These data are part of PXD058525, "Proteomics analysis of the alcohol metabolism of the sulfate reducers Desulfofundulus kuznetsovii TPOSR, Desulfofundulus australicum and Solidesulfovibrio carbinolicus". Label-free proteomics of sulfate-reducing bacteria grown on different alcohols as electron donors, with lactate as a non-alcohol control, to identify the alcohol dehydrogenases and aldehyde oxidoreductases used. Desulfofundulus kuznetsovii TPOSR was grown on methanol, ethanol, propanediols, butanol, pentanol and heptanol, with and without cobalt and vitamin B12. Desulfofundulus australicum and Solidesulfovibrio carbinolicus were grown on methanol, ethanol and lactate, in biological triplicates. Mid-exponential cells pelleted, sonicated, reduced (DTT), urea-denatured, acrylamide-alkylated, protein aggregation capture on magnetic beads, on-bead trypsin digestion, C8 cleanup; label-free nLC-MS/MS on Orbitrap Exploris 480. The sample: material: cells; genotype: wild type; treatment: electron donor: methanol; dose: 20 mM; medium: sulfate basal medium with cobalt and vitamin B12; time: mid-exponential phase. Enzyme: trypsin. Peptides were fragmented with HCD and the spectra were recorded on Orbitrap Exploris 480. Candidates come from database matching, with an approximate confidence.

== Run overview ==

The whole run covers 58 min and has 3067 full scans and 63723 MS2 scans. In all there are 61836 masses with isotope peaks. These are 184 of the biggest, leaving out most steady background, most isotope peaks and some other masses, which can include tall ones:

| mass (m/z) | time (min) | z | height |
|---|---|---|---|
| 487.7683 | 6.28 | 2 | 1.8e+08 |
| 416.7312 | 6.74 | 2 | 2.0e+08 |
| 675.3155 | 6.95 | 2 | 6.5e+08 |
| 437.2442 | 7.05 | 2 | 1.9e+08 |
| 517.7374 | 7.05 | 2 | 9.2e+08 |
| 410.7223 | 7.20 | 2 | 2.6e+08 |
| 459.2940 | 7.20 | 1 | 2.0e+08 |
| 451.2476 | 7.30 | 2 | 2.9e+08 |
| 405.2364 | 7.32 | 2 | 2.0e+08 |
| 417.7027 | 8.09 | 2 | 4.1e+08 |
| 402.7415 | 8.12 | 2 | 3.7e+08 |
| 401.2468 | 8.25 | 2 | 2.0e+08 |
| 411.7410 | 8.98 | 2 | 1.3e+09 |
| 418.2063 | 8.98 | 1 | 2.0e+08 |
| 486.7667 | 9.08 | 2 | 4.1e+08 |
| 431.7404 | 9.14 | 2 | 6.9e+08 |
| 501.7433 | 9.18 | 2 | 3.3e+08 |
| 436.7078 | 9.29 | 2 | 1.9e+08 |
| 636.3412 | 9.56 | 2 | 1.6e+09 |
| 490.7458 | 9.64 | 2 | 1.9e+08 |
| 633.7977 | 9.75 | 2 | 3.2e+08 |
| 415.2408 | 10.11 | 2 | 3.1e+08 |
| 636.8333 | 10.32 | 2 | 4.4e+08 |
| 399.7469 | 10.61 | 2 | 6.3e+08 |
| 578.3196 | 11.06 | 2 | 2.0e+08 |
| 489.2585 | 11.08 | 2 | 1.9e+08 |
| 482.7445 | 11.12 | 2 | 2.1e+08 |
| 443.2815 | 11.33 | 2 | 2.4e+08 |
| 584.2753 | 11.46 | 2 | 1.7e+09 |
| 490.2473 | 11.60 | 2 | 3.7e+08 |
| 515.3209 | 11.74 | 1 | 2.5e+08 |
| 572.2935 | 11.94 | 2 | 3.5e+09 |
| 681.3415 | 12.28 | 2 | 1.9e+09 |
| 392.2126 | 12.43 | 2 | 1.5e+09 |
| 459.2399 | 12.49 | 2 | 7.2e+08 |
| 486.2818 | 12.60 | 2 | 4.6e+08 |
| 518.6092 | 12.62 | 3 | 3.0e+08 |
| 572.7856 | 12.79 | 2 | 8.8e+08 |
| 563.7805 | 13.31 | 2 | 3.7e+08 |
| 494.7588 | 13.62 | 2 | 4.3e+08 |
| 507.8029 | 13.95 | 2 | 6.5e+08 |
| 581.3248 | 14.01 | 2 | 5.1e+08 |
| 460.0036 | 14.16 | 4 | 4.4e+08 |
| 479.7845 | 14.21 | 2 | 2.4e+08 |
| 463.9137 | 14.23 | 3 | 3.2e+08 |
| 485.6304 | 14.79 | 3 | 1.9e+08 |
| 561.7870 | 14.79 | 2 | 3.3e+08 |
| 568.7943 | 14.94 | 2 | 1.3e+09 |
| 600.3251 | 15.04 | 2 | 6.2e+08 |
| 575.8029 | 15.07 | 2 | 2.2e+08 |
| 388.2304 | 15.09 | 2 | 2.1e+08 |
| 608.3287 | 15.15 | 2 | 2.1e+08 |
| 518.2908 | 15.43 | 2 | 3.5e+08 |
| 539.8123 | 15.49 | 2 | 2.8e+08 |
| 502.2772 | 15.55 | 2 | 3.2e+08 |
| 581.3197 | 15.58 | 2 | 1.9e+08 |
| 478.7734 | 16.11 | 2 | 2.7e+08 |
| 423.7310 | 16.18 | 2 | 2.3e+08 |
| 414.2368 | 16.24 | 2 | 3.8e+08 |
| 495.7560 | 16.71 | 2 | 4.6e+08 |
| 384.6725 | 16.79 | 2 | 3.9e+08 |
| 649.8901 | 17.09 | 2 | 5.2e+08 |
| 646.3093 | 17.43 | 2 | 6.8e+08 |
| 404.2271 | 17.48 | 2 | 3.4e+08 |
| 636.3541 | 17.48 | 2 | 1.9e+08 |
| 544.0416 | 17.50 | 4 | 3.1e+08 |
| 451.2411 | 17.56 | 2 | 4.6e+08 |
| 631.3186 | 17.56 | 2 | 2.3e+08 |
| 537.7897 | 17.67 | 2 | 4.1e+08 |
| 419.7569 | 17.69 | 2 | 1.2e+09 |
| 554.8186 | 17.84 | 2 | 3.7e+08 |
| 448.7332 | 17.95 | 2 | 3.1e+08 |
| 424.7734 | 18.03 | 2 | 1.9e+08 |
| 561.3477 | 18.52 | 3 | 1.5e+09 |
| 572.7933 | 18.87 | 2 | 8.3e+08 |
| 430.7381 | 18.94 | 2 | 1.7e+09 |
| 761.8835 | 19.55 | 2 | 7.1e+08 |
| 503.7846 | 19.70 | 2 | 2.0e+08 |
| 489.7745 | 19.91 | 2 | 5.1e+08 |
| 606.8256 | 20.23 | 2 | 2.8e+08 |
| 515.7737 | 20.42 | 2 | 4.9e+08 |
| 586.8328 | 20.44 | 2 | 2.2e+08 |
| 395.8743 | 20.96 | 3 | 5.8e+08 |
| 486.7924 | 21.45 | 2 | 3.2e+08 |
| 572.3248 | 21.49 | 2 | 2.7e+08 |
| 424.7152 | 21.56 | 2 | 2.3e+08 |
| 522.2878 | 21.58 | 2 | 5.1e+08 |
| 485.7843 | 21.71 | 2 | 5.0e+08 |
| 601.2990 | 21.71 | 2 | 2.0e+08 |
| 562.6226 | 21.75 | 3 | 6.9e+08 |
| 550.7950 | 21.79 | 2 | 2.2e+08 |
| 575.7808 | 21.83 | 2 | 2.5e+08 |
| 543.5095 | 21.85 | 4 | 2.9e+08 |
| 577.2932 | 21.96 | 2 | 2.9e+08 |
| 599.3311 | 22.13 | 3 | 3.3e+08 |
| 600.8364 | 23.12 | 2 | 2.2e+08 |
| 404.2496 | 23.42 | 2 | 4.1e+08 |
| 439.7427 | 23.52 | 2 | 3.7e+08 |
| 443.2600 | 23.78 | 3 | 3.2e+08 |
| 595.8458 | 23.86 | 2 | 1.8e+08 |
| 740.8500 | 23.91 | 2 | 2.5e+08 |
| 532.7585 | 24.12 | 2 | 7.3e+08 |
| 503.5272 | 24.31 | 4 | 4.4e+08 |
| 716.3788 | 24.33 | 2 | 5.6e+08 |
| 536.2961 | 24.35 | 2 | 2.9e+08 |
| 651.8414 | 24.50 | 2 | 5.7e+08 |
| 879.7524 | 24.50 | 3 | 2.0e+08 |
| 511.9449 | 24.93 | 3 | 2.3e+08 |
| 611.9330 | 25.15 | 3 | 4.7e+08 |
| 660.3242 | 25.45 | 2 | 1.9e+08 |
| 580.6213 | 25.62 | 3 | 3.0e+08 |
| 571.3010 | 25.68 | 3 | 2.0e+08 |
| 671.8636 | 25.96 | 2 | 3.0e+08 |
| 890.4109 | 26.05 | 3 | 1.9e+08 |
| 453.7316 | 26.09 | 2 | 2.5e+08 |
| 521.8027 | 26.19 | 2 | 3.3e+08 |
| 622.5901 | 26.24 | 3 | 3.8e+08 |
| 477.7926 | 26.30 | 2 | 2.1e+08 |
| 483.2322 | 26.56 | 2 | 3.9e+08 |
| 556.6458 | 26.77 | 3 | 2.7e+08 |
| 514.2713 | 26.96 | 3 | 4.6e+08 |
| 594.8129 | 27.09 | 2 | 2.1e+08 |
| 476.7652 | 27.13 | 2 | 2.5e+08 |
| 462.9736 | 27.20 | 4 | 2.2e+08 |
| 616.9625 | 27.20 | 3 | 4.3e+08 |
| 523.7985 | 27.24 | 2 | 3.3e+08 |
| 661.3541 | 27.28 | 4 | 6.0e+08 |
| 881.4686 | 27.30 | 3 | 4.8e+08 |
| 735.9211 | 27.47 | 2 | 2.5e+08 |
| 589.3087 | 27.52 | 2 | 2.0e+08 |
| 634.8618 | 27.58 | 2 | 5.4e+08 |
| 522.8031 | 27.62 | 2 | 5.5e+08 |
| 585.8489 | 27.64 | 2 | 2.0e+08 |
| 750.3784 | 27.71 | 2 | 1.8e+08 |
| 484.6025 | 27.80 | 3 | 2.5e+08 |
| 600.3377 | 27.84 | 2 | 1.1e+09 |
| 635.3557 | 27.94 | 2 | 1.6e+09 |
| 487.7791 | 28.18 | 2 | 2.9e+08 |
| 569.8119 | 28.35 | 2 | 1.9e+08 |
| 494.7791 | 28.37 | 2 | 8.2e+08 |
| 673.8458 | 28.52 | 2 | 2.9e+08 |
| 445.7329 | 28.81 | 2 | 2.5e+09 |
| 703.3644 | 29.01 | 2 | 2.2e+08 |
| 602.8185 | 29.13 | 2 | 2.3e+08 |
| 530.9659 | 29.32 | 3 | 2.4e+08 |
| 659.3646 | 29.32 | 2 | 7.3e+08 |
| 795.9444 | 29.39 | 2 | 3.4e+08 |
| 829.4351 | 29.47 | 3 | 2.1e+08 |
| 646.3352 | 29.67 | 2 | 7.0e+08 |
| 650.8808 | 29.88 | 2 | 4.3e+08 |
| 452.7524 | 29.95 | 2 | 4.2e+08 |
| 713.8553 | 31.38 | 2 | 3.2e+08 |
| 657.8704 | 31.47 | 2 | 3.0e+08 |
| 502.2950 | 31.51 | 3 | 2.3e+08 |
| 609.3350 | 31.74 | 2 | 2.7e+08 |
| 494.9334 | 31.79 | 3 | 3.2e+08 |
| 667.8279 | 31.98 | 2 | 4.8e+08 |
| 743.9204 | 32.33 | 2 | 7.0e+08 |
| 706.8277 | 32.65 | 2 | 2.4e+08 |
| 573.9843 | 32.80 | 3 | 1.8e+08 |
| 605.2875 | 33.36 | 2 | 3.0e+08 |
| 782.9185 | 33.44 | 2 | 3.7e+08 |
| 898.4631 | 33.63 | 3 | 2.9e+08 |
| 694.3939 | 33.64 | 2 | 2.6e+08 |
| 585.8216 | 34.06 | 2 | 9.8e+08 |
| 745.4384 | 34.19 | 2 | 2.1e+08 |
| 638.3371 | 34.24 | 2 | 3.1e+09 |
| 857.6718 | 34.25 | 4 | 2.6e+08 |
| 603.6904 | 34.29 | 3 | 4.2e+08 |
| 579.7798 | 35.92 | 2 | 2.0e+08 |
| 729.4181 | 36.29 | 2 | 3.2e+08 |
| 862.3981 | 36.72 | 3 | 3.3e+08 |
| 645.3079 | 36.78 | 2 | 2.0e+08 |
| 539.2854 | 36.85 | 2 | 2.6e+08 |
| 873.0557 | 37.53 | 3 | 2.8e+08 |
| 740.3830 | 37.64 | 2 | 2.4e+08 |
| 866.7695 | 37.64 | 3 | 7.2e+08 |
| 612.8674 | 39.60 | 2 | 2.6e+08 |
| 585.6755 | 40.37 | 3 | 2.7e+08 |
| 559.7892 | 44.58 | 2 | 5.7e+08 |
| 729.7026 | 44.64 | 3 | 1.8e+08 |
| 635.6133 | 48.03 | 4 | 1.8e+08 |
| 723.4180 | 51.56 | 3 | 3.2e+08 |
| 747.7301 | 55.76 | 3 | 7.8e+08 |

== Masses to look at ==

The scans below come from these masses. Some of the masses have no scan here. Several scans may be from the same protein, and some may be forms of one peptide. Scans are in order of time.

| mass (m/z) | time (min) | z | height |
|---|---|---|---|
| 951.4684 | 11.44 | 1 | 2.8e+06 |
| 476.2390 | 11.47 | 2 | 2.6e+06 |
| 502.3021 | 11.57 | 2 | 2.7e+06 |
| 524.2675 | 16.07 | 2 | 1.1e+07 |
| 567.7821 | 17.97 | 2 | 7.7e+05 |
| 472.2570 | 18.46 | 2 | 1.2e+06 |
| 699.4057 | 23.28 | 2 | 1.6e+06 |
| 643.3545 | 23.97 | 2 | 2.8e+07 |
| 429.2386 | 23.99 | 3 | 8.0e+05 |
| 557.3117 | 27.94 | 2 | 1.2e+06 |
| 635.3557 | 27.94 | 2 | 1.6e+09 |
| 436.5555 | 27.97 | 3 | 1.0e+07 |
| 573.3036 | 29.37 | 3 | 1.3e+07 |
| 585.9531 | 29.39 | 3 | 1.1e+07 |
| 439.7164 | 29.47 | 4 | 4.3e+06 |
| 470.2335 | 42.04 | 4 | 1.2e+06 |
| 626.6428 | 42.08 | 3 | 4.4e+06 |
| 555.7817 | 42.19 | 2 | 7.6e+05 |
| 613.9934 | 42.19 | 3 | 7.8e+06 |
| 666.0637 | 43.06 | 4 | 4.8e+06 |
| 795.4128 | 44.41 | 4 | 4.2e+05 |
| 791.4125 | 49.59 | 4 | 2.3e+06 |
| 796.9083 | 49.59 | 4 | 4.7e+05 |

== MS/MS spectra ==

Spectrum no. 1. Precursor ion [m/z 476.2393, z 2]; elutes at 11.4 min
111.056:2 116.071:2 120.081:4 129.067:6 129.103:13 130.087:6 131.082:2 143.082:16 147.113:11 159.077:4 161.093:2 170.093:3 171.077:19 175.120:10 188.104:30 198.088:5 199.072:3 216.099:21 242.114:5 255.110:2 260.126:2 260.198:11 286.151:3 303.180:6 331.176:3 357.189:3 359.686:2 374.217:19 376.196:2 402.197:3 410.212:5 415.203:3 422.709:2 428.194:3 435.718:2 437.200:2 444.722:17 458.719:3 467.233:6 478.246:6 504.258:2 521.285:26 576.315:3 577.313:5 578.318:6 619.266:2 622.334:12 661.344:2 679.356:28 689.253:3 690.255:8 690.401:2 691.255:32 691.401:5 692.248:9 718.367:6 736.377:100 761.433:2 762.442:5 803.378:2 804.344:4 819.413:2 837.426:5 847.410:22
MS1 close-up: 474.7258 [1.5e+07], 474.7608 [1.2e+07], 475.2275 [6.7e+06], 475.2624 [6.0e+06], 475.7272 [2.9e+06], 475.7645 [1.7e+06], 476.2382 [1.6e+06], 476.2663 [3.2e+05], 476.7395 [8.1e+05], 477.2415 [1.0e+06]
What each peak is:
175.120  y1 +R
303.180  y2 +Q
374.217  y3 +A
521.285  y4 +F
622.334  y5 +T
679.356  y6 +G
736.377  y7 +G
837.426  y8 +T
216.099  b2 +NT
286.151  y2-NH3
357.189  y3-NH3
504.258  y4-NH3
661.344  y6-H2O
331.176  y6-H2O 2+
718.367  y7-H2O
359.686  y7-H2O 2+
819.413  y8-H2O
410.212  y8-H2O 2+
198.088  b2-H2O
199.072  b2-NH3
255.110  b3-H2O
188.104  a2
467.233  precursor-H2O 2+
131.082  internal-TG-CO
159.077  internal-TG
120.081  imm. F
Rank 1: NTGGTFAQR, probability 0.99

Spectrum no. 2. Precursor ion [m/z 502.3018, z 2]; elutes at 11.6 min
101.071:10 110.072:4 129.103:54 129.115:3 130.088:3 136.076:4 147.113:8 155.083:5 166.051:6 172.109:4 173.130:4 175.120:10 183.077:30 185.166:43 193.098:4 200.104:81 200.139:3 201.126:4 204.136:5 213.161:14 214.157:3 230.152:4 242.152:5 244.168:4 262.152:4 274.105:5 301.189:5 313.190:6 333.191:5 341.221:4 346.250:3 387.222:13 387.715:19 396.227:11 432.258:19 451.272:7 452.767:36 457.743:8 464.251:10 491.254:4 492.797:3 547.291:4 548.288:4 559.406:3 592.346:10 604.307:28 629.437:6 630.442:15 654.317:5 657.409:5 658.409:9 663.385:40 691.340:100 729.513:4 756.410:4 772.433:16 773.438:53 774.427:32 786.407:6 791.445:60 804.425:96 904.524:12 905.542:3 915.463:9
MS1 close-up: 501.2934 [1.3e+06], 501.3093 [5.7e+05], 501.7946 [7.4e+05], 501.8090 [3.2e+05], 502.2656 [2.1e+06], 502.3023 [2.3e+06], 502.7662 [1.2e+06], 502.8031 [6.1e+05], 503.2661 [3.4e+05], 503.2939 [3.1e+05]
What each peak is:
147.113  y1 +K
244.168  y2 +P
301.189  y3 +G
464.251  y4 +Y
592.346  y5 +K
663.385  y6 +A
791.445  y7 +Q
396.227  y7 2+
904.524  y8 +L
452.767  y8 2+
213.161  b2 +VL
341.221  b3 +Q
129.103  y1-H2O
130.088  y1-NH3
774.427  y7-NH3
387.715  y7-NH3 2+
185.166  a2
101.071  imm. Q
136.076  imm. Y
Rank 1: VLQAKYGPK, probability 0.99
Further peaks fit a co-eluting peptide: AQISGDVASR [z=2] - y1 175.120, b2 200.104, y2 262.152, b3 313.190, y3 333.191, y4 432.258, y6 604.307, y7 691.340, y8 804.425

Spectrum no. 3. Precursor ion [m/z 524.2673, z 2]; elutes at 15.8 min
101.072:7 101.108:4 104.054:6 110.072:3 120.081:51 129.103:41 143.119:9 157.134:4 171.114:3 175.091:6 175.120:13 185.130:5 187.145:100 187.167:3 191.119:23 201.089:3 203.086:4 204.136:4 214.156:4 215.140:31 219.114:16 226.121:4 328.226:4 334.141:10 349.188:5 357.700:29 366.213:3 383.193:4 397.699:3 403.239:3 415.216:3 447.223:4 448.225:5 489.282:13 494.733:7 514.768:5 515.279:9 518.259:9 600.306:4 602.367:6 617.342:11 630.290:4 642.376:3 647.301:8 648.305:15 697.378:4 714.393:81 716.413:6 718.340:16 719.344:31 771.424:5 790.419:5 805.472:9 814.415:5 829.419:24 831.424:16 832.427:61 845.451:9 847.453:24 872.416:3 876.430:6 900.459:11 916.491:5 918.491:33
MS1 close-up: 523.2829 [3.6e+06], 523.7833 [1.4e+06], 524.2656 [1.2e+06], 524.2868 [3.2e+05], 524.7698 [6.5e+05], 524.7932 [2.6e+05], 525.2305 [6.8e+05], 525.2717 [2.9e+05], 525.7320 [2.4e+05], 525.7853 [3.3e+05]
What each peak is:
175.120  y1 +R
489.282  y4 +SNI
617.342  y5 +Q
714.393  y6 +P
357.700  y6 2+
829.419  y7 +D
415.216  y7 2+
900.459  y8 +A
219.114  b2 +FA
334.141  b3 +D
600.306  y5-NH3
349.188  y6-NH3 2+
191.119  a2
101.072  imm. Q
120.081  imm. F
Rank 1: FADPQSNIR, probability 0.99

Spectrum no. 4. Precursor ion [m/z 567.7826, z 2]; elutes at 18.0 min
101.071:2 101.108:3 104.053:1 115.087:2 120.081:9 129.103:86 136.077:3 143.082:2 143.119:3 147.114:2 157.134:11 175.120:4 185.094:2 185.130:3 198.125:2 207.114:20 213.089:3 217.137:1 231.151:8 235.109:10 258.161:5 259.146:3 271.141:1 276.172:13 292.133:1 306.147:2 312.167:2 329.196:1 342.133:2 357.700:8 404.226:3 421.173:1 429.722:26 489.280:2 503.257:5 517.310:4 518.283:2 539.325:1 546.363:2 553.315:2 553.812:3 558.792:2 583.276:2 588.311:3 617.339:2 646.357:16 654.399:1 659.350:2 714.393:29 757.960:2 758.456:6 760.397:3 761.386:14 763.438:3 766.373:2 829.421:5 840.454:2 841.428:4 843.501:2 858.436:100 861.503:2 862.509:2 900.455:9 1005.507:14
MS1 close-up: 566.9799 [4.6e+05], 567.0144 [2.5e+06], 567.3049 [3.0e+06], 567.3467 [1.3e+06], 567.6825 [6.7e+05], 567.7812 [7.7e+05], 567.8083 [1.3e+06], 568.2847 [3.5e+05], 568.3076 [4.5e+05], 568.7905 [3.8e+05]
Against scan 3, the neutral mass is about 87.03 Da heavier. Recurring here: that scan's y1, y4, y5, y6, y6 2+, y7 and y8. Shifted by that mass: scan 3's b2 to 306.147 (b3 here), b3 to 421.173 (b4 here).
What each peak is:
175.120  y1 +R
489.280  y4 +SNI
617.339  y5 +Q
714.393  y6 +P
357.700  y6 2+
829.421  y7 +D
900.455  y8 +A
235.109  b2 +SF
306.147  b3 +A
421.173  b4 +D
207.114  a2
101.071  imm. Q
120.081  imm. F
Rank 1: SFADPQSNIR, probability 0.99

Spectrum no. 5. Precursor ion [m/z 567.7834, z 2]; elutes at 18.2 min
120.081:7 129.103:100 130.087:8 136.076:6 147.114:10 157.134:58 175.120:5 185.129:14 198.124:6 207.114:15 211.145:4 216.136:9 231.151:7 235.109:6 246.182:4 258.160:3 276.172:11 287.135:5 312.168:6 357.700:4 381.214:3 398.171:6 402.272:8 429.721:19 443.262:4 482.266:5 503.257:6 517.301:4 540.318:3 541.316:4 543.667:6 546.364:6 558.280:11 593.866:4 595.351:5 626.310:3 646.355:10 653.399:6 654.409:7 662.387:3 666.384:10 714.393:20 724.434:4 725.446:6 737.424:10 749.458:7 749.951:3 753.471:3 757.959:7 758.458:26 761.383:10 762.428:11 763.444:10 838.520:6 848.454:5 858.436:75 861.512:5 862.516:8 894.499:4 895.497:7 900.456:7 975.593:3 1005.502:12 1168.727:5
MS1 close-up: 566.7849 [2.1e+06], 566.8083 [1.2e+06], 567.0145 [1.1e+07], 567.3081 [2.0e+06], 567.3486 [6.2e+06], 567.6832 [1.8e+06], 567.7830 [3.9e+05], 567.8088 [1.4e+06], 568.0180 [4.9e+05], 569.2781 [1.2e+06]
The same neutral mass and time as scan 4, whose b2, y6, y6 2+ and y8 recur. So this is probably the same peptide, although on its own this scan gives no match.
What each peak is: no assignments
Rank 1: not identified

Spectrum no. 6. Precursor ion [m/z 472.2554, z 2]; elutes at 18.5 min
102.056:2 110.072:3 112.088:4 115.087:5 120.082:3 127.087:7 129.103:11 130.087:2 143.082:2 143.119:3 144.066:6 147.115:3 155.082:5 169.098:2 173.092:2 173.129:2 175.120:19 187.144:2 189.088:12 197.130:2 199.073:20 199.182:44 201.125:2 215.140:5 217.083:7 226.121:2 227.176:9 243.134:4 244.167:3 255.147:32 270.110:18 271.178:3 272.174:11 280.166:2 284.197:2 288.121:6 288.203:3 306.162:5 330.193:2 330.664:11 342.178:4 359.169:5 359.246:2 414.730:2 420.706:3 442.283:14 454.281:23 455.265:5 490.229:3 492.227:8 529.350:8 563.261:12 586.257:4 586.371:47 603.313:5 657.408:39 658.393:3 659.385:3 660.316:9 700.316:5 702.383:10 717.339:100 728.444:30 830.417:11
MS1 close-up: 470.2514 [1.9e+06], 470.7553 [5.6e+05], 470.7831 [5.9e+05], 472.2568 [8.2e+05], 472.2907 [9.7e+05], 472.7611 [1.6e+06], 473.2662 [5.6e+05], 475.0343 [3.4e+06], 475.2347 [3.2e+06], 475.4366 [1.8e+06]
What each peak is:
175.120  y1 +R
306.162  y2 +M
492.227  y4 +GE
563.261  y5 +A
660.316  y6 +P
330.664  y6 2+
717.339  y7 +G
359.169  y7 2+
830.417  y8 +I
227.176  b2 +II
284.197  b3 +G
700.316  y7-NH3
199.182  a2
226.121  internal-GPA
102.056  imm. E
112.088  imm. R-NH3
Rank 1: IIGPAGEMR, probability 0.99

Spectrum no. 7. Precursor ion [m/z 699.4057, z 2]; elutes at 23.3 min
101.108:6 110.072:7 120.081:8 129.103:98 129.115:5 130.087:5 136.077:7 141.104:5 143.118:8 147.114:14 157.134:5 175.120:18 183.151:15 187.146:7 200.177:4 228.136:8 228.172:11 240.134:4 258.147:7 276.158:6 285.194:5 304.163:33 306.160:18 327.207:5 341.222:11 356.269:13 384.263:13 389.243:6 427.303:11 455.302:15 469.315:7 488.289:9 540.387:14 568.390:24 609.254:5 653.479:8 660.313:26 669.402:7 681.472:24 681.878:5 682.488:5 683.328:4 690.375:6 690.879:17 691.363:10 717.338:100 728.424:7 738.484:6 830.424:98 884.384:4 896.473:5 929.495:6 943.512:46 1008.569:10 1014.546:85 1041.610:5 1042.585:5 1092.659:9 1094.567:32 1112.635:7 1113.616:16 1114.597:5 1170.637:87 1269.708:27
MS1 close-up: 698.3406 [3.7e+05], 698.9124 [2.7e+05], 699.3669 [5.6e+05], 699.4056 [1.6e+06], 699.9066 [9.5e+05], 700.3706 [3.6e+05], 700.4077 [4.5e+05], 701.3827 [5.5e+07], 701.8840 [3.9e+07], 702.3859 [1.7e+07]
Compared with scan 6, this peptide measures about 454.30 Da heavier. Recurring here: scan 6's y1, y2, y6, y7 and y8. Shifted by that mass: that scan's b2 to 681.472 (b7 here), b3 to 738.484 (b8 here).
What each peak is:
175.120  y1 +R
306.160  y2 +M
660.313  y6
717.338  y7 +G
830.424  y8 +I
943.512  y9 +I
1014.546  y10 +A
1113.616  y11 +V
1170.637  y12 +G
1269.708  y13 +V
228.172  b2 +KV
285.194  b3 +G
384.263  b4 +V
455.302  b5 +A
568.390  b6 +I
681.472  b7 +I
738.484  b8 +G
1092.659  b12
101.108  a1
200.177  a2
356.269  a4
427.303  a5
540.387  a6
653.479  a7
228.136  internal-GVA
327.207  internal-VGVA
341.222  internal-GVAI
129.115  imm. R
Rank 1: KVGVAIIGPAGEMR, probability 0.99

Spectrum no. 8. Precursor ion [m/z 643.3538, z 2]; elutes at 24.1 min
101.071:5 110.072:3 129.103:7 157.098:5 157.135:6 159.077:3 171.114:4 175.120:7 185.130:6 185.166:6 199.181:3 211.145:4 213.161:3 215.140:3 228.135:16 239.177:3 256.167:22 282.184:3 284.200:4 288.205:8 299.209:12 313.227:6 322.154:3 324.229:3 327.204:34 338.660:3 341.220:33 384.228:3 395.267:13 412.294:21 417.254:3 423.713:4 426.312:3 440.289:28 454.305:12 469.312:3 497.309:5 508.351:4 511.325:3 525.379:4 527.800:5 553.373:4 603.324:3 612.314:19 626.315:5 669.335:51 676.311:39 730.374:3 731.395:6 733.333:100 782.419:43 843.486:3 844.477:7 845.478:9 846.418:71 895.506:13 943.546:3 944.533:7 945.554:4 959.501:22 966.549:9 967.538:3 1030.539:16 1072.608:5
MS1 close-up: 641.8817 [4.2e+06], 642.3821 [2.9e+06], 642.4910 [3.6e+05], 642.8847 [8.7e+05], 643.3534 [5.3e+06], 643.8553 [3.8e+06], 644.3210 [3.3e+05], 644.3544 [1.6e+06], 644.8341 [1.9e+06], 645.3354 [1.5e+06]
What each peak is:
175.120  y1 +R
322.154  y2 +M[+15.9949]
676.311  y6
338.660  y6 2+
733.333  y7 +G
846.418  y8 +I
423.713  y8 2+
959.501  y9 +I
1030.539  y10 +A
157.098  b2 +VG
256.167  b3 +V
327.204  b4 +A
440.289  b5 +I
553.373  b6 +I
612.314  y6-CH4SO
669.335  y7-CH4SO
782.419  y8-CH4SO
895.506  y9-CH4SO
129.103  a2
299.209  a4
412.294  a5
525.379  a6
157.135  internal-AI-CO
171.114  internal-VA
185.130  internal-AI
228.135  internal-GVA
284.200  internal-VAI
341.220  internal-GVAI
Rank 1: VGVAIIGPAGEM[+15.9949]R, probability 0.99

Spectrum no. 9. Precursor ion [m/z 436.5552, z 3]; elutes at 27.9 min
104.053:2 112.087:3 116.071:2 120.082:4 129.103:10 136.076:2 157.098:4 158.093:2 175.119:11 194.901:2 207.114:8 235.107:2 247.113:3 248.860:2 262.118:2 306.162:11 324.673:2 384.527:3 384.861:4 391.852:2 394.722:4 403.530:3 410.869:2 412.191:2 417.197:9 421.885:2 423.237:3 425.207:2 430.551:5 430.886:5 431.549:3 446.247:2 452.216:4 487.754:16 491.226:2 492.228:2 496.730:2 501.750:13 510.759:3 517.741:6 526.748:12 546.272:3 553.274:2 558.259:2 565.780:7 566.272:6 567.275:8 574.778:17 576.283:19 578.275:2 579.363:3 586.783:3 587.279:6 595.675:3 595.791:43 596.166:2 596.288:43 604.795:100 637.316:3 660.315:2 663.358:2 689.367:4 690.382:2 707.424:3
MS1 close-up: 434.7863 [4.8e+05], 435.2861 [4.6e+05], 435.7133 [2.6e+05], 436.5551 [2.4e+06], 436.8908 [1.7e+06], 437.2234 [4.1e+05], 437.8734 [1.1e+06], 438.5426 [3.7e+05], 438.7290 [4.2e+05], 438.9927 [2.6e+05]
What each peak is: no assignments
Rank 1: unassigned

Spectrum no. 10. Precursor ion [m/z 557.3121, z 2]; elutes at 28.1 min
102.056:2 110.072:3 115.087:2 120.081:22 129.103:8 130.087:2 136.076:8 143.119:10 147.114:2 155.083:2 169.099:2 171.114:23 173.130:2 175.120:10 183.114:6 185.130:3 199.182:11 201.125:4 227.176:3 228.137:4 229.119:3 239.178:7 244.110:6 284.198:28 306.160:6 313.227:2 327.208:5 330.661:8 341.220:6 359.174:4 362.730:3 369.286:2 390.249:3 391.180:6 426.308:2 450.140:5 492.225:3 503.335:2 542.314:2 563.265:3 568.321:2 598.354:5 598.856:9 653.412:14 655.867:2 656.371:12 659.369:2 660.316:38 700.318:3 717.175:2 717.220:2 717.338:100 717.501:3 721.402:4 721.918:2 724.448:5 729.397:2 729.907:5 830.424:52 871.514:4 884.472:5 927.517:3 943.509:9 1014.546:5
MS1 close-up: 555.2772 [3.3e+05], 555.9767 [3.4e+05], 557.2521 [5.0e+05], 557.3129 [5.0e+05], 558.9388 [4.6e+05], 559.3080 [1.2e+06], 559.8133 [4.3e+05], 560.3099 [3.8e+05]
Against scan 6, the neutral mass is about 170.11 Da heavier. The peaks in common include scan 6's y2, y4, y5, y6, y6 2+, y7, y7 2+ and y8.
What each peak is:
175.120  y1 +R
306.160  y2 +M
492.225  y4 +GE
563.265  y5 +A
660.316  y6 +P
330.661  y6 2+
717.338  y7 +G
359.174  y7 2+
830.424  y8 +I
943.509  y9 +I
1014.546  y10 +A
171.114  b2 +VA
284.198  b3 +I
700.318  y7-NH3
143.119  a2
155.083  internal-GP
169.099  internal-PA
185.130  internal-AI
199.182  internal-II-CO
227.176  internal-II
102.056  imm. E
Rank 1: VAIIGPAGEMR, probability 0.99

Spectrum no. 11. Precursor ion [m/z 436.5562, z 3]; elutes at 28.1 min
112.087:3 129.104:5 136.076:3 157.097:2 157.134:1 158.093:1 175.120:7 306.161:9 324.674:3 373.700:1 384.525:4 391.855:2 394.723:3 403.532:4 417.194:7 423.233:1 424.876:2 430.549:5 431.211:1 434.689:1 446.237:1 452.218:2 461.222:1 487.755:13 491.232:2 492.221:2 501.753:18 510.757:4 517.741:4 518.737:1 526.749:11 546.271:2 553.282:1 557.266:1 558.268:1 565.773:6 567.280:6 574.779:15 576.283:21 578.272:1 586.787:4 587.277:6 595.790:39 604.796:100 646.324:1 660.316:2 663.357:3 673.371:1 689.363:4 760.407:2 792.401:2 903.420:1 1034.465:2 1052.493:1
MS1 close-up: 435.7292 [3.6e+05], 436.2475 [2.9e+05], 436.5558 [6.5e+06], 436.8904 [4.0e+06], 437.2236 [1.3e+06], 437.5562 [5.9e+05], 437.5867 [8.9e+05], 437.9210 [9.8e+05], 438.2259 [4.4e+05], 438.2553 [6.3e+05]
What each peak is: no assignments
Rank 1: no peptide assigned

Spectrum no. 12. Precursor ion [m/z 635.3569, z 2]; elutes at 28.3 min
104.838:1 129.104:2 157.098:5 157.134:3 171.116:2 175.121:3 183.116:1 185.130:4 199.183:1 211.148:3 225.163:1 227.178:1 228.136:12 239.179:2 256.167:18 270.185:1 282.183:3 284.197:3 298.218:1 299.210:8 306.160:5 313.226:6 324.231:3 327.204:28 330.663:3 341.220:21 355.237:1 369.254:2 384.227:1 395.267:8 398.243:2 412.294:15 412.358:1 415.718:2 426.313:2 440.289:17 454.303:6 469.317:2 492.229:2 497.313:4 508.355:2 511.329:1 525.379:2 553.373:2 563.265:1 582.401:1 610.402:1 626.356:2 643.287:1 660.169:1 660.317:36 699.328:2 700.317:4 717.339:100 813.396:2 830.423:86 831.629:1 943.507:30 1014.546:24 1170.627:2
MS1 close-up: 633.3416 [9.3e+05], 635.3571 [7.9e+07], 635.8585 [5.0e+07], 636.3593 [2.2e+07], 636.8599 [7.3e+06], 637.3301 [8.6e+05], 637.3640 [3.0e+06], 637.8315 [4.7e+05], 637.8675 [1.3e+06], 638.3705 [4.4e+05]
Relative to scan 8, the neutral mass is about 15.99 Da lighter. The peaks in common include scan 8's b2, b3, b4, b5, b6 and y1. Moved by the same mass, divided by the ion's charge: scan 8's y2 to 306.160, y6 to 660.317, y6 2+ to 330.663, y7 to 717.339, y8 to 830.423.
What each peak is:
175.121  y1 +R
306.160  y2 +M
492.229  y4 +GE
563.265  y5 +A
660.317  y6 +P
330.663  y6 2+
717.339  y7 +G
830.423  y8 +I
415.718  y8 2+
943.507  y9 +I
1014.546  y10 +A
1170.627  y12 +GV
157.098  b2 +VG
256.167  b3 +V
327.204  b4 +A
440.289  b5 +I
553.373  b6 +I
610.402  b7 +G
643.287  y6-NH3
699.328  y7-H2O
700.317  y7-NH3
813.396  y8-NH3
129.104  a2
299.210  a4
412.294  a5
525.379  a6
582.401  a7
626.356  precursor-H2O 2+
157.134  internal-AI-CO
171.116  internal-VA
185.130  internal-AI
199.183  internal-II-CO
227.178  internal-II
228.136  internal-GVA
284.197  internal-VAI
341.220  internal-GVAI
355.237  internal-AIIG
Rank 1: VGVAIIGPAGEMR, probability 0.99

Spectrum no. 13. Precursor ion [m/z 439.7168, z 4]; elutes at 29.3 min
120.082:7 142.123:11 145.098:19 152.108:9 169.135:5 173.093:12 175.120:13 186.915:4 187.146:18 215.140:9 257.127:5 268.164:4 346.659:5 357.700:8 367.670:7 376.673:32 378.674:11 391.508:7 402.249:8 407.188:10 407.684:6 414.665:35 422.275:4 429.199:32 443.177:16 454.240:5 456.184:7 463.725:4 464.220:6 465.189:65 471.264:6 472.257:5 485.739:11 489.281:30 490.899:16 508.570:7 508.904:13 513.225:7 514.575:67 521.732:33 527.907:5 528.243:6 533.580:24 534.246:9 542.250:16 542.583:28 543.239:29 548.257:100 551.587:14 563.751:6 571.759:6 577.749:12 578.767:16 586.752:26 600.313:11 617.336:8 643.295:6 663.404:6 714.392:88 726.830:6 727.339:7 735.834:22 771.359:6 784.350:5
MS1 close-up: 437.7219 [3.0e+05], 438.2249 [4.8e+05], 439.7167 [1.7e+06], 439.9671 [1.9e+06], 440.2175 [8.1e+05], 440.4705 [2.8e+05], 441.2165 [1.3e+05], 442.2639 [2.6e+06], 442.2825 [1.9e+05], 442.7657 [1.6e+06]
Against scan 4, this peptide measures about 621.29 Da heavier. Shared peaks include scan 4's y1, y4, y5, y6 and y6 2+.
What each peak is:
175.120  y1 +R
402.249  y3 +NI
489.281  y4 +S
617.336  y5 +Q
714.392  y6 +P
357.700  y6 2+
543.239  y9 2+ +FAD[+37.9469]
586.752  y10 2+ +S
643.295  y11 2+ +I
735.834  y13 2+ +AN
771.359  y14 2+ +A
215.140  b2 +LT
471.264  b5 +AAN
472.257  y4-NH3
600.313  y5-NH3
577.749  y10-H2O 2+
726.830  y13-H2O 2+
268.164  b3-H2O
187.146  a2
257.127  internal-AAN
120.082  imm. F
Rank 1: LTAANISFADPQSNIR, carrying a calcium ion in place of two protons (+37.947 Da) at an undetermined site, probability 0.90

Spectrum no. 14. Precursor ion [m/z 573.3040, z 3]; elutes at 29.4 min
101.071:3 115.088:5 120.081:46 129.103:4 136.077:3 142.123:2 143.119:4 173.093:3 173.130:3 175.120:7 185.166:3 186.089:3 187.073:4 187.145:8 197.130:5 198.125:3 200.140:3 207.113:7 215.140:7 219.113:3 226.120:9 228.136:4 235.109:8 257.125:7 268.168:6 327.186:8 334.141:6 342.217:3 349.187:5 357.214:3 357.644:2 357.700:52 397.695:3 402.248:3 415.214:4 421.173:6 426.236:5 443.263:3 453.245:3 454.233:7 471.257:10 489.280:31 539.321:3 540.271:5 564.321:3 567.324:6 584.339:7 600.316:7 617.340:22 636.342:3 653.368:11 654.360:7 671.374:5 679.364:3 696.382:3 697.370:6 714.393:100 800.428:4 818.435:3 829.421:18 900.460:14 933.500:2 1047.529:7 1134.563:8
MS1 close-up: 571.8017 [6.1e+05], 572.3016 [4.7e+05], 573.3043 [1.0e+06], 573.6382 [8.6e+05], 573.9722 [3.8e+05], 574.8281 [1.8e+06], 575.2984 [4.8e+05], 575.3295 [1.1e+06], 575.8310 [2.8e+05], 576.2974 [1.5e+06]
Against scan 13, this peptide measures about 37.95 Da lighter. The peaks in common include that scan's b2, b5, y1, y3, y4, y5, y6 and y6 2+.
What each peak is:
175.120  y1 +R
402.248  y3 +NI
489.280  y4 +S
617.340  y5 +Q
714.393  y6 +P
357.700  y6 2+
829.421  y7 +D
415.214  y7 2+
900.460  y8 +A
1047.529  y9 +F
1134.563  y10 +S
215.140  b2 +LT
357.214  b4 +AA
471.257  b5 +N
584.339  b6 +I
671.374  b7 +S
600.316  y5-NH3
696.382  y6-H2O
697.370  y6-NH3
349.187  y6-NH3 2+
197.130  b2-H2O
268.168  b3-H2O
453.245  b5-H2O
454.233  b5-NH3
653.368  b7-H2O
800.428  b8-H2O
187.145  a2
443.263  a5
173.093  internal-TA
186.089  internal-AN
187.073  internal-AD
198.125  internal-PQ-CO
200.140  internal-NI-CO
207.113  internal-SF-CO
219.113  internal-FA
226.120  internal-PQ
228.136  internal-NI
235.109  internal-SF
257.125  internal-AAN
334.141  internal-FAD
421.173  internal-SFAD
101.071  imm. Q
120.081  imm. F
Rank 1: LTAANISFADPQSNIR, probability 0.99

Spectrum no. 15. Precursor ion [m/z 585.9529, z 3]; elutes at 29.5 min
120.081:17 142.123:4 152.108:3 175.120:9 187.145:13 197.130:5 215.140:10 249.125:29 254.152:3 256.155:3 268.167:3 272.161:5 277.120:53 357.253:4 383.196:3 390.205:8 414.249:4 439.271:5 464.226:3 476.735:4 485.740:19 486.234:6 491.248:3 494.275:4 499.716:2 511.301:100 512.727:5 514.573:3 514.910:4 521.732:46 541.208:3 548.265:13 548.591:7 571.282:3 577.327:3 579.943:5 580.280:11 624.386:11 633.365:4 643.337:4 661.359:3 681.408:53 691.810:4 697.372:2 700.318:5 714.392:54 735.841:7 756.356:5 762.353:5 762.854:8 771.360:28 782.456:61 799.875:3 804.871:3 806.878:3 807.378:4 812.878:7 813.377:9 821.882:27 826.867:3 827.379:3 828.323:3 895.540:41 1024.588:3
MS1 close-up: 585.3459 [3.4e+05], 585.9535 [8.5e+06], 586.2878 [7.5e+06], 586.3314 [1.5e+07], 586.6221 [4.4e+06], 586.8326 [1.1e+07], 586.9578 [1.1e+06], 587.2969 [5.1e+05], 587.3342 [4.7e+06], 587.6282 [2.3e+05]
What each peak is:
175.120  y1 +R
714.392  y6
700.318  y12 2+
735.841  y13 2+ +A
771.360  y14 2+ +A
514.573  y14 3+
821.882  y15 2+ +T
215.140  b2 +LT
697.372  y6-NH3
691.810  y12-NH3 2+
762.353  y14-H2O 2+
812.878  y15-H2O 2+
813.377  y15-NH3 2+
197.130  b2-H2O
268.167  b3-H2O
187.145  a2
579.943  precursor-H2O 3+
580.280  precursor-NH3 3+
120.081  imm. F
514.910  y14 3+ 13C
762.854  y14-H2O 2+ 13C
Rank 1: LTAANISFADPQSNIR plus a calcium ion in place of two protons (+37.947 Da), site not determined, probability 0.40; something else, probability 0.60

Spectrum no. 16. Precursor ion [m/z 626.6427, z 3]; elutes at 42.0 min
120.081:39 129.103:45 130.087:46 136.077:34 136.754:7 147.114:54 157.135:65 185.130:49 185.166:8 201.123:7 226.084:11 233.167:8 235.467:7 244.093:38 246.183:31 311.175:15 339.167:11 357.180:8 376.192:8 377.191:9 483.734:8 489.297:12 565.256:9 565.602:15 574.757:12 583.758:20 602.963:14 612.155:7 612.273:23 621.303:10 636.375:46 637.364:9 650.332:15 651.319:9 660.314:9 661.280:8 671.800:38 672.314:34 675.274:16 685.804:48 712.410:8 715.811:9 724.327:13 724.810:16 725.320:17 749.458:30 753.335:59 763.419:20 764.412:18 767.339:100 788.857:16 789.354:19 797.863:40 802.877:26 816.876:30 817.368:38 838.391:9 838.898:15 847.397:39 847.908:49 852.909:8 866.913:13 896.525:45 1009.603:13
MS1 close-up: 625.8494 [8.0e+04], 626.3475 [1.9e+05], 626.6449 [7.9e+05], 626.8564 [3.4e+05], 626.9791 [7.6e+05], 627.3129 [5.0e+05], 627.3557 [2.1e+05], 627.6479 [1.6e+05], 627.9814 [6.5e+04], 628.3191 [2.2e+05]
What each peak is:
147.114  y1 +K
246.183  y2 +V
712.410  y6
574.757  y10 2+
724.327  y13 2+ +EGL
797.863  y14 2+ +F
847.397  y15 2+ +V
602.963  y16 3+ +L
185.130  b2 +AL
129.103  y1-H2O
130.087  y1-NH3
715.811  y13-NH3 2+
788.857  y14-H2O 2+
789.354  y14-NH3 2+
838.391  y15-H2O 2+
157.135  a2
376.192  internal-VFE
120.081  imm. F
136.077  imm. Y
838.898  y15-H2O 2+ 13C
Rank 1: ALVFEGLPEGDGFYVVK plus a calcium ion in place of two protons (+37.947 Da), site not determined, probability 0.40; something else, probability 0.60

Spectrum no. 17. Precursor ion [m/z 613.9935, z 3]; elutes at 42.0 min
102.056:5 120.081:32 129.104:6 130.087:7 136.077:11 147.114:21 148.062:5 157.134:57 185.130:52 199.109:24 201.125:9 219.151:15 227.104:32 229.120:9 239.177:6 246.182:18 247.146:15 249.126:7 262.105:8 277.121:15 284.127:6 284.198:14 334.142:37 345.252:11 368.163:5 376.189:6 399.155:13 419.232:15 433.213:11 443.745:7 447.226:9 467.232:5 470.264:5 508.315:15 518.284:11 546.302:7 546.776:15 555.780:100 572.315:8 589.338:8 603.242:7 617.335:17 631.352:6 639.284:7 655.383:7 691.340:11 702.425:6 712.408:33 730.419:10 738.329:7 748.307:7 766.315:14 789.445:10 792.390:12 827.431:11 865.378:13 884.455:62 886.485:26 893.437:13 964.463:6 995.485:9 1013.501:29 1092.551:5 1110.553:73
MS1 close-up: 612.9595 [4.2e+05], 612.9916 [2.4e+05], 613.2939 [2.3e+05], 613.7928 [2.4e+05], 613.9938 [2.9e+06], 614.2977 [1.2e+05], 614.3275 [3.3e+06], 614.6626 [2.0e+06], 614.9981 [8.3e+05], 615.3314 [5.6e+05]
What each peak is:
147.114  y1 +K
246.182  y2 +V
345.252  y3 +V
508.315  y4 +Y
655.383  y5 +F
712.408  y6 +G
827.431  y7 +D
884.455  y8 +G
1013.501  y9 +E
1110.553  y10 +P
555.780  y10 2+
185.130  b2 +AL
284.198  b3 +V
617.335  b6 +FEG
730.419  b7 +L
129.104  y1-H2O
130.087  y1-NH3
995.485  y9-H2O
1092.551  y10-H2O
546.776  y10-H2O 2+
157.134  a2
589.338  a6
702.425  a7
199.109  internal-PE-CO
219.151  internal-VF-CO
227.104  internal-PE
247.146  internal-VF
249.126  internal-FE-CO
277.121  internal-FE
284.127  internal-PEG
334.142  internal-FEG
368.163  internal-GFY
376.189  internal-VFE
399.155  internal-PEGD
433.213  internal-VFEG
447.226  internal-FEGL
467.232  internal-GFYV
603.242  internal-PEGDGF
102.056  imm. E
120.081  imm. F
136.077  imm. Y
Rank 1: ALVFEGLPEGDGFYVVK, probability 0.99

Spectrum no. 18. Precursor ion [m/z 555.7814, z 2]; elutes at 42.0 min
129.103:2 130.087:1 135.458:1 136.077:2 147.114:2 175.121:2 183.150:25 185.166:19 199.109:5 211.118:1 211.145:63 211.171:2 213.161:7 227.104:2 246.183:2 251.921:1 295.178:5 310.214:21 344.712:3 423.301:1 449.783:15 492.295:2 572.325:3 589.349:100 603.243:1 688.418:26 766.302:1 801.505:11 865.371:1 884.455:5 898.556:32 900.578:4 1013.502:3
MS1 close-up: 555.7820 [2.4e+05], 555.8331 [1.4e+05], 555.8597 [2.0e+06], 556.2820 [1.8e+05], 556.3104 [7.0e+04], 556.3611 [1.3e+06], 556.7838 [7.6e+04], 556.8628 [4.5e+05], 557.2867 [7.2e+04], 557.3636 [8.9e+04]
Compared with scan 17, this peptide measures about 729.41 Da lighter. The two peak together, so the shorter may have broken off the longer in the ion source. Recurring here: scan 17's y1, y2, y8 and y9.
What each peak is:
147.114  y1 +K
246.183  y2 +V
884.455  y8
1013.502  y9 +E
227.104  b2 +PE
603.243  b6
766.302  b7 +Y
865.371  b8 +V
129.103  y1-H2O
130.087  y1-NH3
199.109  a2
136.077  imm. Y
Rank 1: PEGDGFYVVK, probability 0.90

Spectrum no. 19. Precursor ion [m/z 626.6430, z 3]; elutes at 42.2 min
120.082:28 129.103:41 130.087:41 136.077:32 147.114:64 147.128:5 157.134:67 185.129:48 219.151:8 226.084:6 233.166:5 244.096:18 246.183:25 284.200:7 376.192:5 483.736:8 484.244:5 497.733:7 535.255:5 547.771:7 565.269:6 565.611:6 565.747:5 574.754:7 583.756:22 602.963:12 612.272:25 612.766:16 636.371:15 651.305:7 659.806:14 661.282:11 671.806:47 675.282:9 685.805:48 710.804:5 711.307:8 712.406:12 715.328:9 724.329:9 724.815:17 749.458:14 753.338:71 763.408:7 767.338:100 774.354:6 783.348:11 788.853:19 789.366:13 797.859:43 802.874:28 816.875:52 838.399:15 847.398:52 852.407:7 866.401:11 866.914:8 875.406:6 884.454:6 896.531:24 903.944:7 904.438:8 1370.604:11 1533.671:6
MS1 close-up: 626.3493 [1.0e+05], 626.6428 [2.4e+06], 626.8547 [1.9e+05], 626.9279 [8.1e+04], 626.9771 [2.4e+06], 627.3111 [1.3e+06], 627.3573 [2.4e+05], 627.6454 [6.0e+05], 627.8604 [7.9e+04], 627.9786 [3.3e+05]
Compared with scan 17, this peptide measures about 37.95 Da heavier. Recurring here: that scan's b2, b3, y1, y2, y6 and y8. Shifted by that mass, divided by the ion's charge: scan 17's y10 2+ to 574.754.
What each peak is:
147.114  y1 +K
246.183  y2 +V
712.406  y6
884.454  y8 +GD
574.754  y10 2+ +PE[+37.9469]
659.806  y12 2+ +GL
724.329  y13 2+ +E
797.859  y14 2+ +F
847.398  y15 2+ +V
565.269  y15 3+
903.944  y16 2+ +L
602.963  y16 3+
185.129  b2 +AL
284.200  b3 +V
1370.604  b13
1533.671  b14 +Y
129.103  y1-H2O
130.087  y1-NH3
565.747  y10-H2O 2+
715.328  y13-H2O 2+
788.853  y14-H2O 2+
838.399  y15-H2O 2+
157.134  a2
376.192  internal-VFE
120.082  imm. F
136.077  imm. Y
904.438  y16 2+ 13C
Rank 1: ALVFEGLPEGDGFYVVK, carrying a calcium ion in place of two protons (+37.947 Da) at an undetermined site, probability 0.90

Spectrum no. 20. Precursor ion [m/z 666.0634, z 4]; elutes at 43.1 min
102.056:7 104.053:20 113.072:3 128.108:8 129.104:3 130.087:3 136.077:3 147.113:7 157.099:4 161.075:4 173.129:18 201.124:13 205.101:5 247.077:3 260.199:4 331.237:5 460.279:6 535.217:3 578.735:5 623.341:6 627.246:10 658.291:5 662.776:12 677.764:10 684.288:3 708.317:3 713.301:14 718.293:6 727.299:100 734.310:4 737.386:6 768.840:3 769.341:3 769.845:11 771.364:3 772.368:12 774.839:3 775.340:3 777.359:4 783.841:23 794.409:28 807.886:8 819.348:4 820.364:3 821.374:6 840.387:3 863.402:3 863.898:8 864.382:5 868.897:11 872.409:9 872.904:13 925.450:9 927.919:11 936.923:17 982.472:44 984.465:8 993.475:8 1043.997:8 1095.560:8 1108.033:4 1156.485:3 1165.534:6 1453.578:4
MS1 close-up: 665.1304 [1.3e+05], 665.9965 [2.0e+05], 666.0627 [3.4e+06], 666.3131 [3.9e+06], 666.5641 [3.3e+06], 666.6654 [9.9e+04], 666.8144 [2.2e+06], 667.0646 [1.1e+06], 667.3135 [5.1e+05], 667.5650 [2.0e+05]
What each peak is: no assignments
Rank 1: unknown

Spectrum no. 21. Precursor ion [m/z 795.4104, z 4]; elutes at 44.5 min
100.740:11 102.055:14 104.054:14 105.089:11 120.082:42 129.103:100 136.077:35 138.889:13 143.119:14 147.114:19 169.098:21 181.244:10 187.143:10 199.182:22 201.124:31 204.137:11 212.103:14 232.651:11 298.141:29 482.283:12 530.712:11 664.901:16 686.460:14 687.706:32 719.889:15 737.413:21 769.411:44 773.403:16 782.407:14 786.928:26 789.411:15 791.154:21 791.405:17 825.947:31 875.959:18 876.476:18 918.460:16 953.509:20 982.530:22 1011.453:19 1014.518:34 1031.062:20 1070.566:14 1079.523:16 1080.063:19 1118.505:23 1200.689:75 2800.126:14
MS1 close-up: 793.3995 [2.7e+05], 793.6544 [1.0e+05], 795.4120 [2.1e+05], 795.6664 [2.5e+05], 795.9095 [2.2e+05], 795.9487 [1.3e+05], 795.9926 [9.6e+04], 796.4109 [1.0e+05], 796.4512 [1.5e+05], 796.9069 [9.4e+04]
What each peak is:
147.114  y1 +K
686.460  y6
769.411  y14 2+
825.947  y15 2+ +I
982.530  y18 2+ +AEI
1031.062  y19 2+ +P
687.706  y19 3+
201.124  b2 +VT
1118.505  b11
129.103  y1-H2O
737.413  y14-CH4SO 2+
791.154  precursor-NH3 4+
298.141  internal-EAP
102.055  imm. E
104.054  imm. M
136.077  imm. Y
791.405  precursor-NH3 4+ 13C
Rank 1: VTMDGATIEEAPAEIIGM[+15.9949]GNYEAIKVLQAK, probability 0.60; something else, probability 0.40

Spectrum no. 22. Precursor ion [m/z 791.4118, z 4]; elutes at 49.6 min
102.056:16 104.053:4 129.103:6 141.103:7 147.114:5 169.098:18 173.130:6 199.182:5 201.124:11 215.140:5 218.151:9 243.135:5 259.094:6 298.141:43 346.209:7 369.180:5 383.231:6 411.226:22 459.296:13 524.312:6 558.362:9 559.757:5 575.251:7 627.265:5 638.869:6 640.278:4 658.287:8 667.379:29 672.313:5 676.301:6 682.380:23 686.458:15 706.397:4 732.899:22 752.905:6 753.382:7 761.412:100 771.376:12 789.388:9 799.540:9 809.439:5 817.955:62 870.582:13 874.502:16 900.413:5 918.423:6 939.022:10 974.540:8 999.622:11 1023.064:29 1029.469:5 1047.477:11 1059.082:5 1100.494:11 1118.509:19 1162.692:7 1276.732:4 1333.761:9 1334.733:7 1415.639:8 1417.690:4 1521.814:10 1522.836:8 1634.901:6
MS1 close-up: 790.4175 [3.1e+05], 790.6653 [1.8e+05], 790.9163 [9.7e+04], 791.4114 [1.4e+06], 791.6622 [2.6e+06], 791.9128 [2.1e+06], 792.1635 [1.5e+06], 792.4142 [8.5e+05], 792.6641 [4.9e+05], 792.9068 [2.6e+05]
What each peak is:
147.114  y1 +K
218.151  y2 +A
346.209  y3 +Q
459.296  y4 +L
558.362  y5 +V
686.458  y6 +K
799.540  y7 +I
870.582  y8 +A
999.622  y9 +E
1162.692  y10 +Y
1276.732  y11 +N
638.869  y11 2+
1333.761  y12 +G
667.379  y12 2+
732.899  y13 2+ +M
1521.814  y14 +G
761.412  y14 2+
1634.901  y15 +I
817.955  y15 2+
874.502  y16 2+ +I
939.022  y17 2+ +E
974.540  y18 2+ +A
1023.064  y19 2+ +P
682.380  y19 3+
201.124  b2 +VT
575.251  b6
676.301  b7 +T
789.388  b8 +I
918.423  b9 +E
1047.477  b10 +E
1118.509  b11 +A
1415.639  b14 +PAE
129.103  y1-H2O
752.905  y14-NH3 2+
809.439  y15-NH3 2+
658.287  b7-H2O
771.376  b8-H2O
900.413  b9-H2O
1029.469  b10-H2O
1100.494  b11-H2O
173.130  a2
141.103  internal-AP-CO
169.098  internal-AP
215.140  internal-TI
243.135  internal-IE
259.094  internal-EE
298.141  internal-EAP
369.180  internal-EAPA
411.226  internal-PAEI
524.312  internal-PAEII
102.056  imm. E
104.053  imm. M
Rank 1: VTMDGATIEEAPAEIIGMGNYEAIKVLQAK, probability 0.99

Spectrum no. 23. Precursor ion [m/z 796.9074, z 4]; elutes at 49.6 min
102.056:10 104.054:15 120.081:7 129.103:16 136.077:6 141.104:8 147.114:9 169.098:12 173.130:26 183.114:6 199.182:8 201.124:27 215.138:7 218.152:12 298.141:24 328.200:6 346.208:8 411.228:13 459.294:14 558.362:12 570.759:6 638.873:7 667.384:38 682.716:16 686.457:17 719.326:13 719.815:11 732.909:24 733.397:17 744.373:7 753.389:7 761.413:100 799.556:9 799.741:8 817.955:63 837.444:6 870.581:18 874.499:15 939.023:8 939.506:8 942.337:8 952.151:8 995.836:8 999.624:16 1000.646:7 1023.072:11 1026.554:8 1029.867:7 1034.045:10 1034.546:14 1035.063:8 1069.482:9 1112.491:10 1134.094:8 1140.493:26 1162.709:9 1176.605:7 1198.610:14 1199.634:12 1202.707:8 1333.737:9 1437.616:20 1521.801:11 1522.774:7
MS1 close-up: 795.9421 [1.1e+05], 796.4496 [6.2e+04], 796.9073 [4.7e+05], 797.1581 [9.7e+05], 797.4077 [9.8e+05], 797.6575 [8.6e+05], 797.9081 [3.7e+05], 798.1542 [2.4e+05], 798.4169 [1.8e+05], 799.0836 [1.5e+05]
Compared with scan 22, the neutral mass is about 21.98 Da heavier. The peaks in common include that scan's y12 2+, y13 2+, y14, y14 2+, y15 2+, y16 2+, y17 2+ and y19 2+. Shifted by that mass: scan 22's b11 to 1140.493, b14 to 1437.616.
What each peak is:
147.114  y1 +K
218.152  y2 +A
346.208  y3 +Q
459.294  y4 +L
558.362  y5 +V
686.457  y6 +K
799.556  y7 +I
870.581  y8 +A
999.624  y9 +E
1162.709  y10 +Y
638.873  y11 2+ +N
1333.737  y12 +G
667.384  y12 2+
732.909  y13 2+ +M
1521.801  y14 +G
761.413  y14 2+
817.955  y15 2+ +I
874.499  y16 2+ +I
939.023  y17 2+ +E
1023.072  y19 2+ +PA
1134.094  y21 2+ +E[+21.9819]A
1198.610  y22 2+ +E
201.124  b2 +VT
1140.493  b11
1437.616  b14 +PAE
129.103  y1-H2O
328.200  y3-H2O
183.114  b2-H2O
173.130  a2
1112.491  a11
141.104  internal-AP-CO
169.098  internal-AP
215.138  internal-TI
298.141  internal-PAE
411.228  internal-PAEI
102.056  imm. E
104.054  imm. M
136.077  imm. Y
Rank 1: VTMDGATIEEAPAEIIGMGNYEAIKVLQAK, carrying a sodium ion in place of a proton (+21.982 Da) at an undetermined site, probability 0.90

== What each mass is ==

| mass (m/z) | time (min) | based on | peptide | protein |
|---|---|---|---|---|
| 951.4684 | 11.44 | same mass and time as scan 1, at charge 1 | NTGGTFAQR | Aldehyde ferredoxin oxidoreductase (A0A4V0YQC8) |
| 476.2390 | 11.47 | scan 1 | NTGGTFAQR | Aldehyde ferredoxin oxidoreductase (A0A4V0YQC8) |
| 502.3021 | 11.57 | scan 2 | VLQAKYGPK | Aldehyde ferredoxin oxidoreductase (A0A4V0YQC8) |
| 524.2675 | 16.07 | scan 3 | FADPQSNIR | Aldehyde ferredoxin oxidoreductase (A0A4V0YQC8) |
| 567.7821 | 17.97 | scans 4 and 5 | SFADPQSNIR | Aldehyde ferredoxin oxidoreductase (A0A4V0YQC8) |
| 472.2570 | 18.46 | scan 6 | IIGPAGEMR | Aldehyde ferredoxin oxidoreductase (A0A4V0YQC8) |
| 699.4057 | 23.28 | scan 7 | KVGVAIIGPAGEMR | Aldehyde ferredoxin oxidoreductase (A0A4V0YQC8) |
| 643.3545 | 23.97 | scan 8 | VGVAIIGPAGEM[+15.9949]R | Aldehyde ferredoxin oxidoreductase (A0A4V0YQC8) |
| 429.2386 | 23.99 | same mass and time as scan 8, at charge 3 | VGVAIIGPAGEM[+15.9949]R | Aldehyde ferredoxin oxidoreductase (A0A4V0YQC8) |
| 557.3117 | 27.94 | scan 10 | VAIIGPAGEMR | Aldehyde ferredoxin oxidoreductase (A0A4V0YQC8) |
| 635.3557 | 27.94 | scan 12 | VGVAIIGPAGEMR | Aldehyde ferredoxin oxidoreductase (A0A4V0YQC8) |
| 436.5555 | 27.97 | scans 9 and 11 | unknown | - |
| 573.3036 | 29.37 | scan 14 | LTAANISFADPQSNIR | Aldehyde ferredoxin oxidoreductase (A0A4V0YQC8) |
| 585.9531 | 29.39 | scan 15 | LTAANISFADPQSNIR with a calcium ion in place of two protons (+37.947 Da) (unlocalised) (only a guess) | Aldehyde ferredoxin oxidoreductase (A0A4V0YQC8), if the peptide is right |
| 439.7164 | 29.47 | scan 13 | LTAANISFADPQSNIR + a calcium ion in place of two protons (+37.947 Da) (site open) | Aldehyde ferredoxin oxidoreductase (A0A4V0YQC8) |
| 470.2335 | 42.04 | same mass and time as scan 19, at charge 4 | ALVFEGLPEGDGFYVVK + a calcium ion in place of two protons (+37.947 Da) (site open) | Aldehyde ferredoxin oxidoreductase (A0A4V0YQC8) |
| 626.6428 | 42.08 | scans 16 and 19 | ALVFEGLPEGDGFYVVK plus a calcium ion in place of two protons (+37.947 Da), site not determined | Aldehyde ferredoxin oxidoreductase (A0A4V0YQC8) |
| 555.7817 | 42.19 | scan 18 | PEGDGFYVVK | Aldehyde ferredoxin oxidoreductase (A0A4V0YQC8) |
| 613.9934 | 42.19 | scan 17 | ALVFEGLPEGDGFYVVK | Aldehyde ferredoxin oxidoreductase (A0A4V0YQC8) |
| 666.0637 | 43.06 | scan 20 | unknown | - |
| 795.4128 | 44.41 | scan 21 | VTMDGATIEEAPAEIIGM[+15.9949]GNYEAIKVLQAK (uncertain) | Aldehyde ferredoxin oxidoreductase (A0A4V0YQC8), if the peptide is right |
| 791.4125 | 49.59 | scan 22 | VTMDGATIEEAPAEIIGMGNYEAIKVLQAK | Aldehyde ferredoxin oxidoreductase (A0A4V0YQC8) |
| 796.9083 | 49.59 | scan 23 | VTMDGATIEEAPAEIIGMGNYEAIKVLQAK, carrying a sodium ion in place of a proton (+21.982 Da) at an undetermined site | Aldehyde ferredoxin oxidoreductase (A0A4V0YQC8) |

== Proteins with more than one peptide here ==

- Scans 1, 2, 3, 4, 6, 7, 8, 10, 12, 13, 14, 17, 18, 19, 22 and 23: 12 peptides of Aldehyde ferredoxin oxidoreductase (C3Y92_00790, A0A4V0YQC8, Solidesulfovibrio carbinolicus). These scans cover residues 87-95 and 103-182 of its 575 residues. Scans 15, 16 and 21 may belong here too.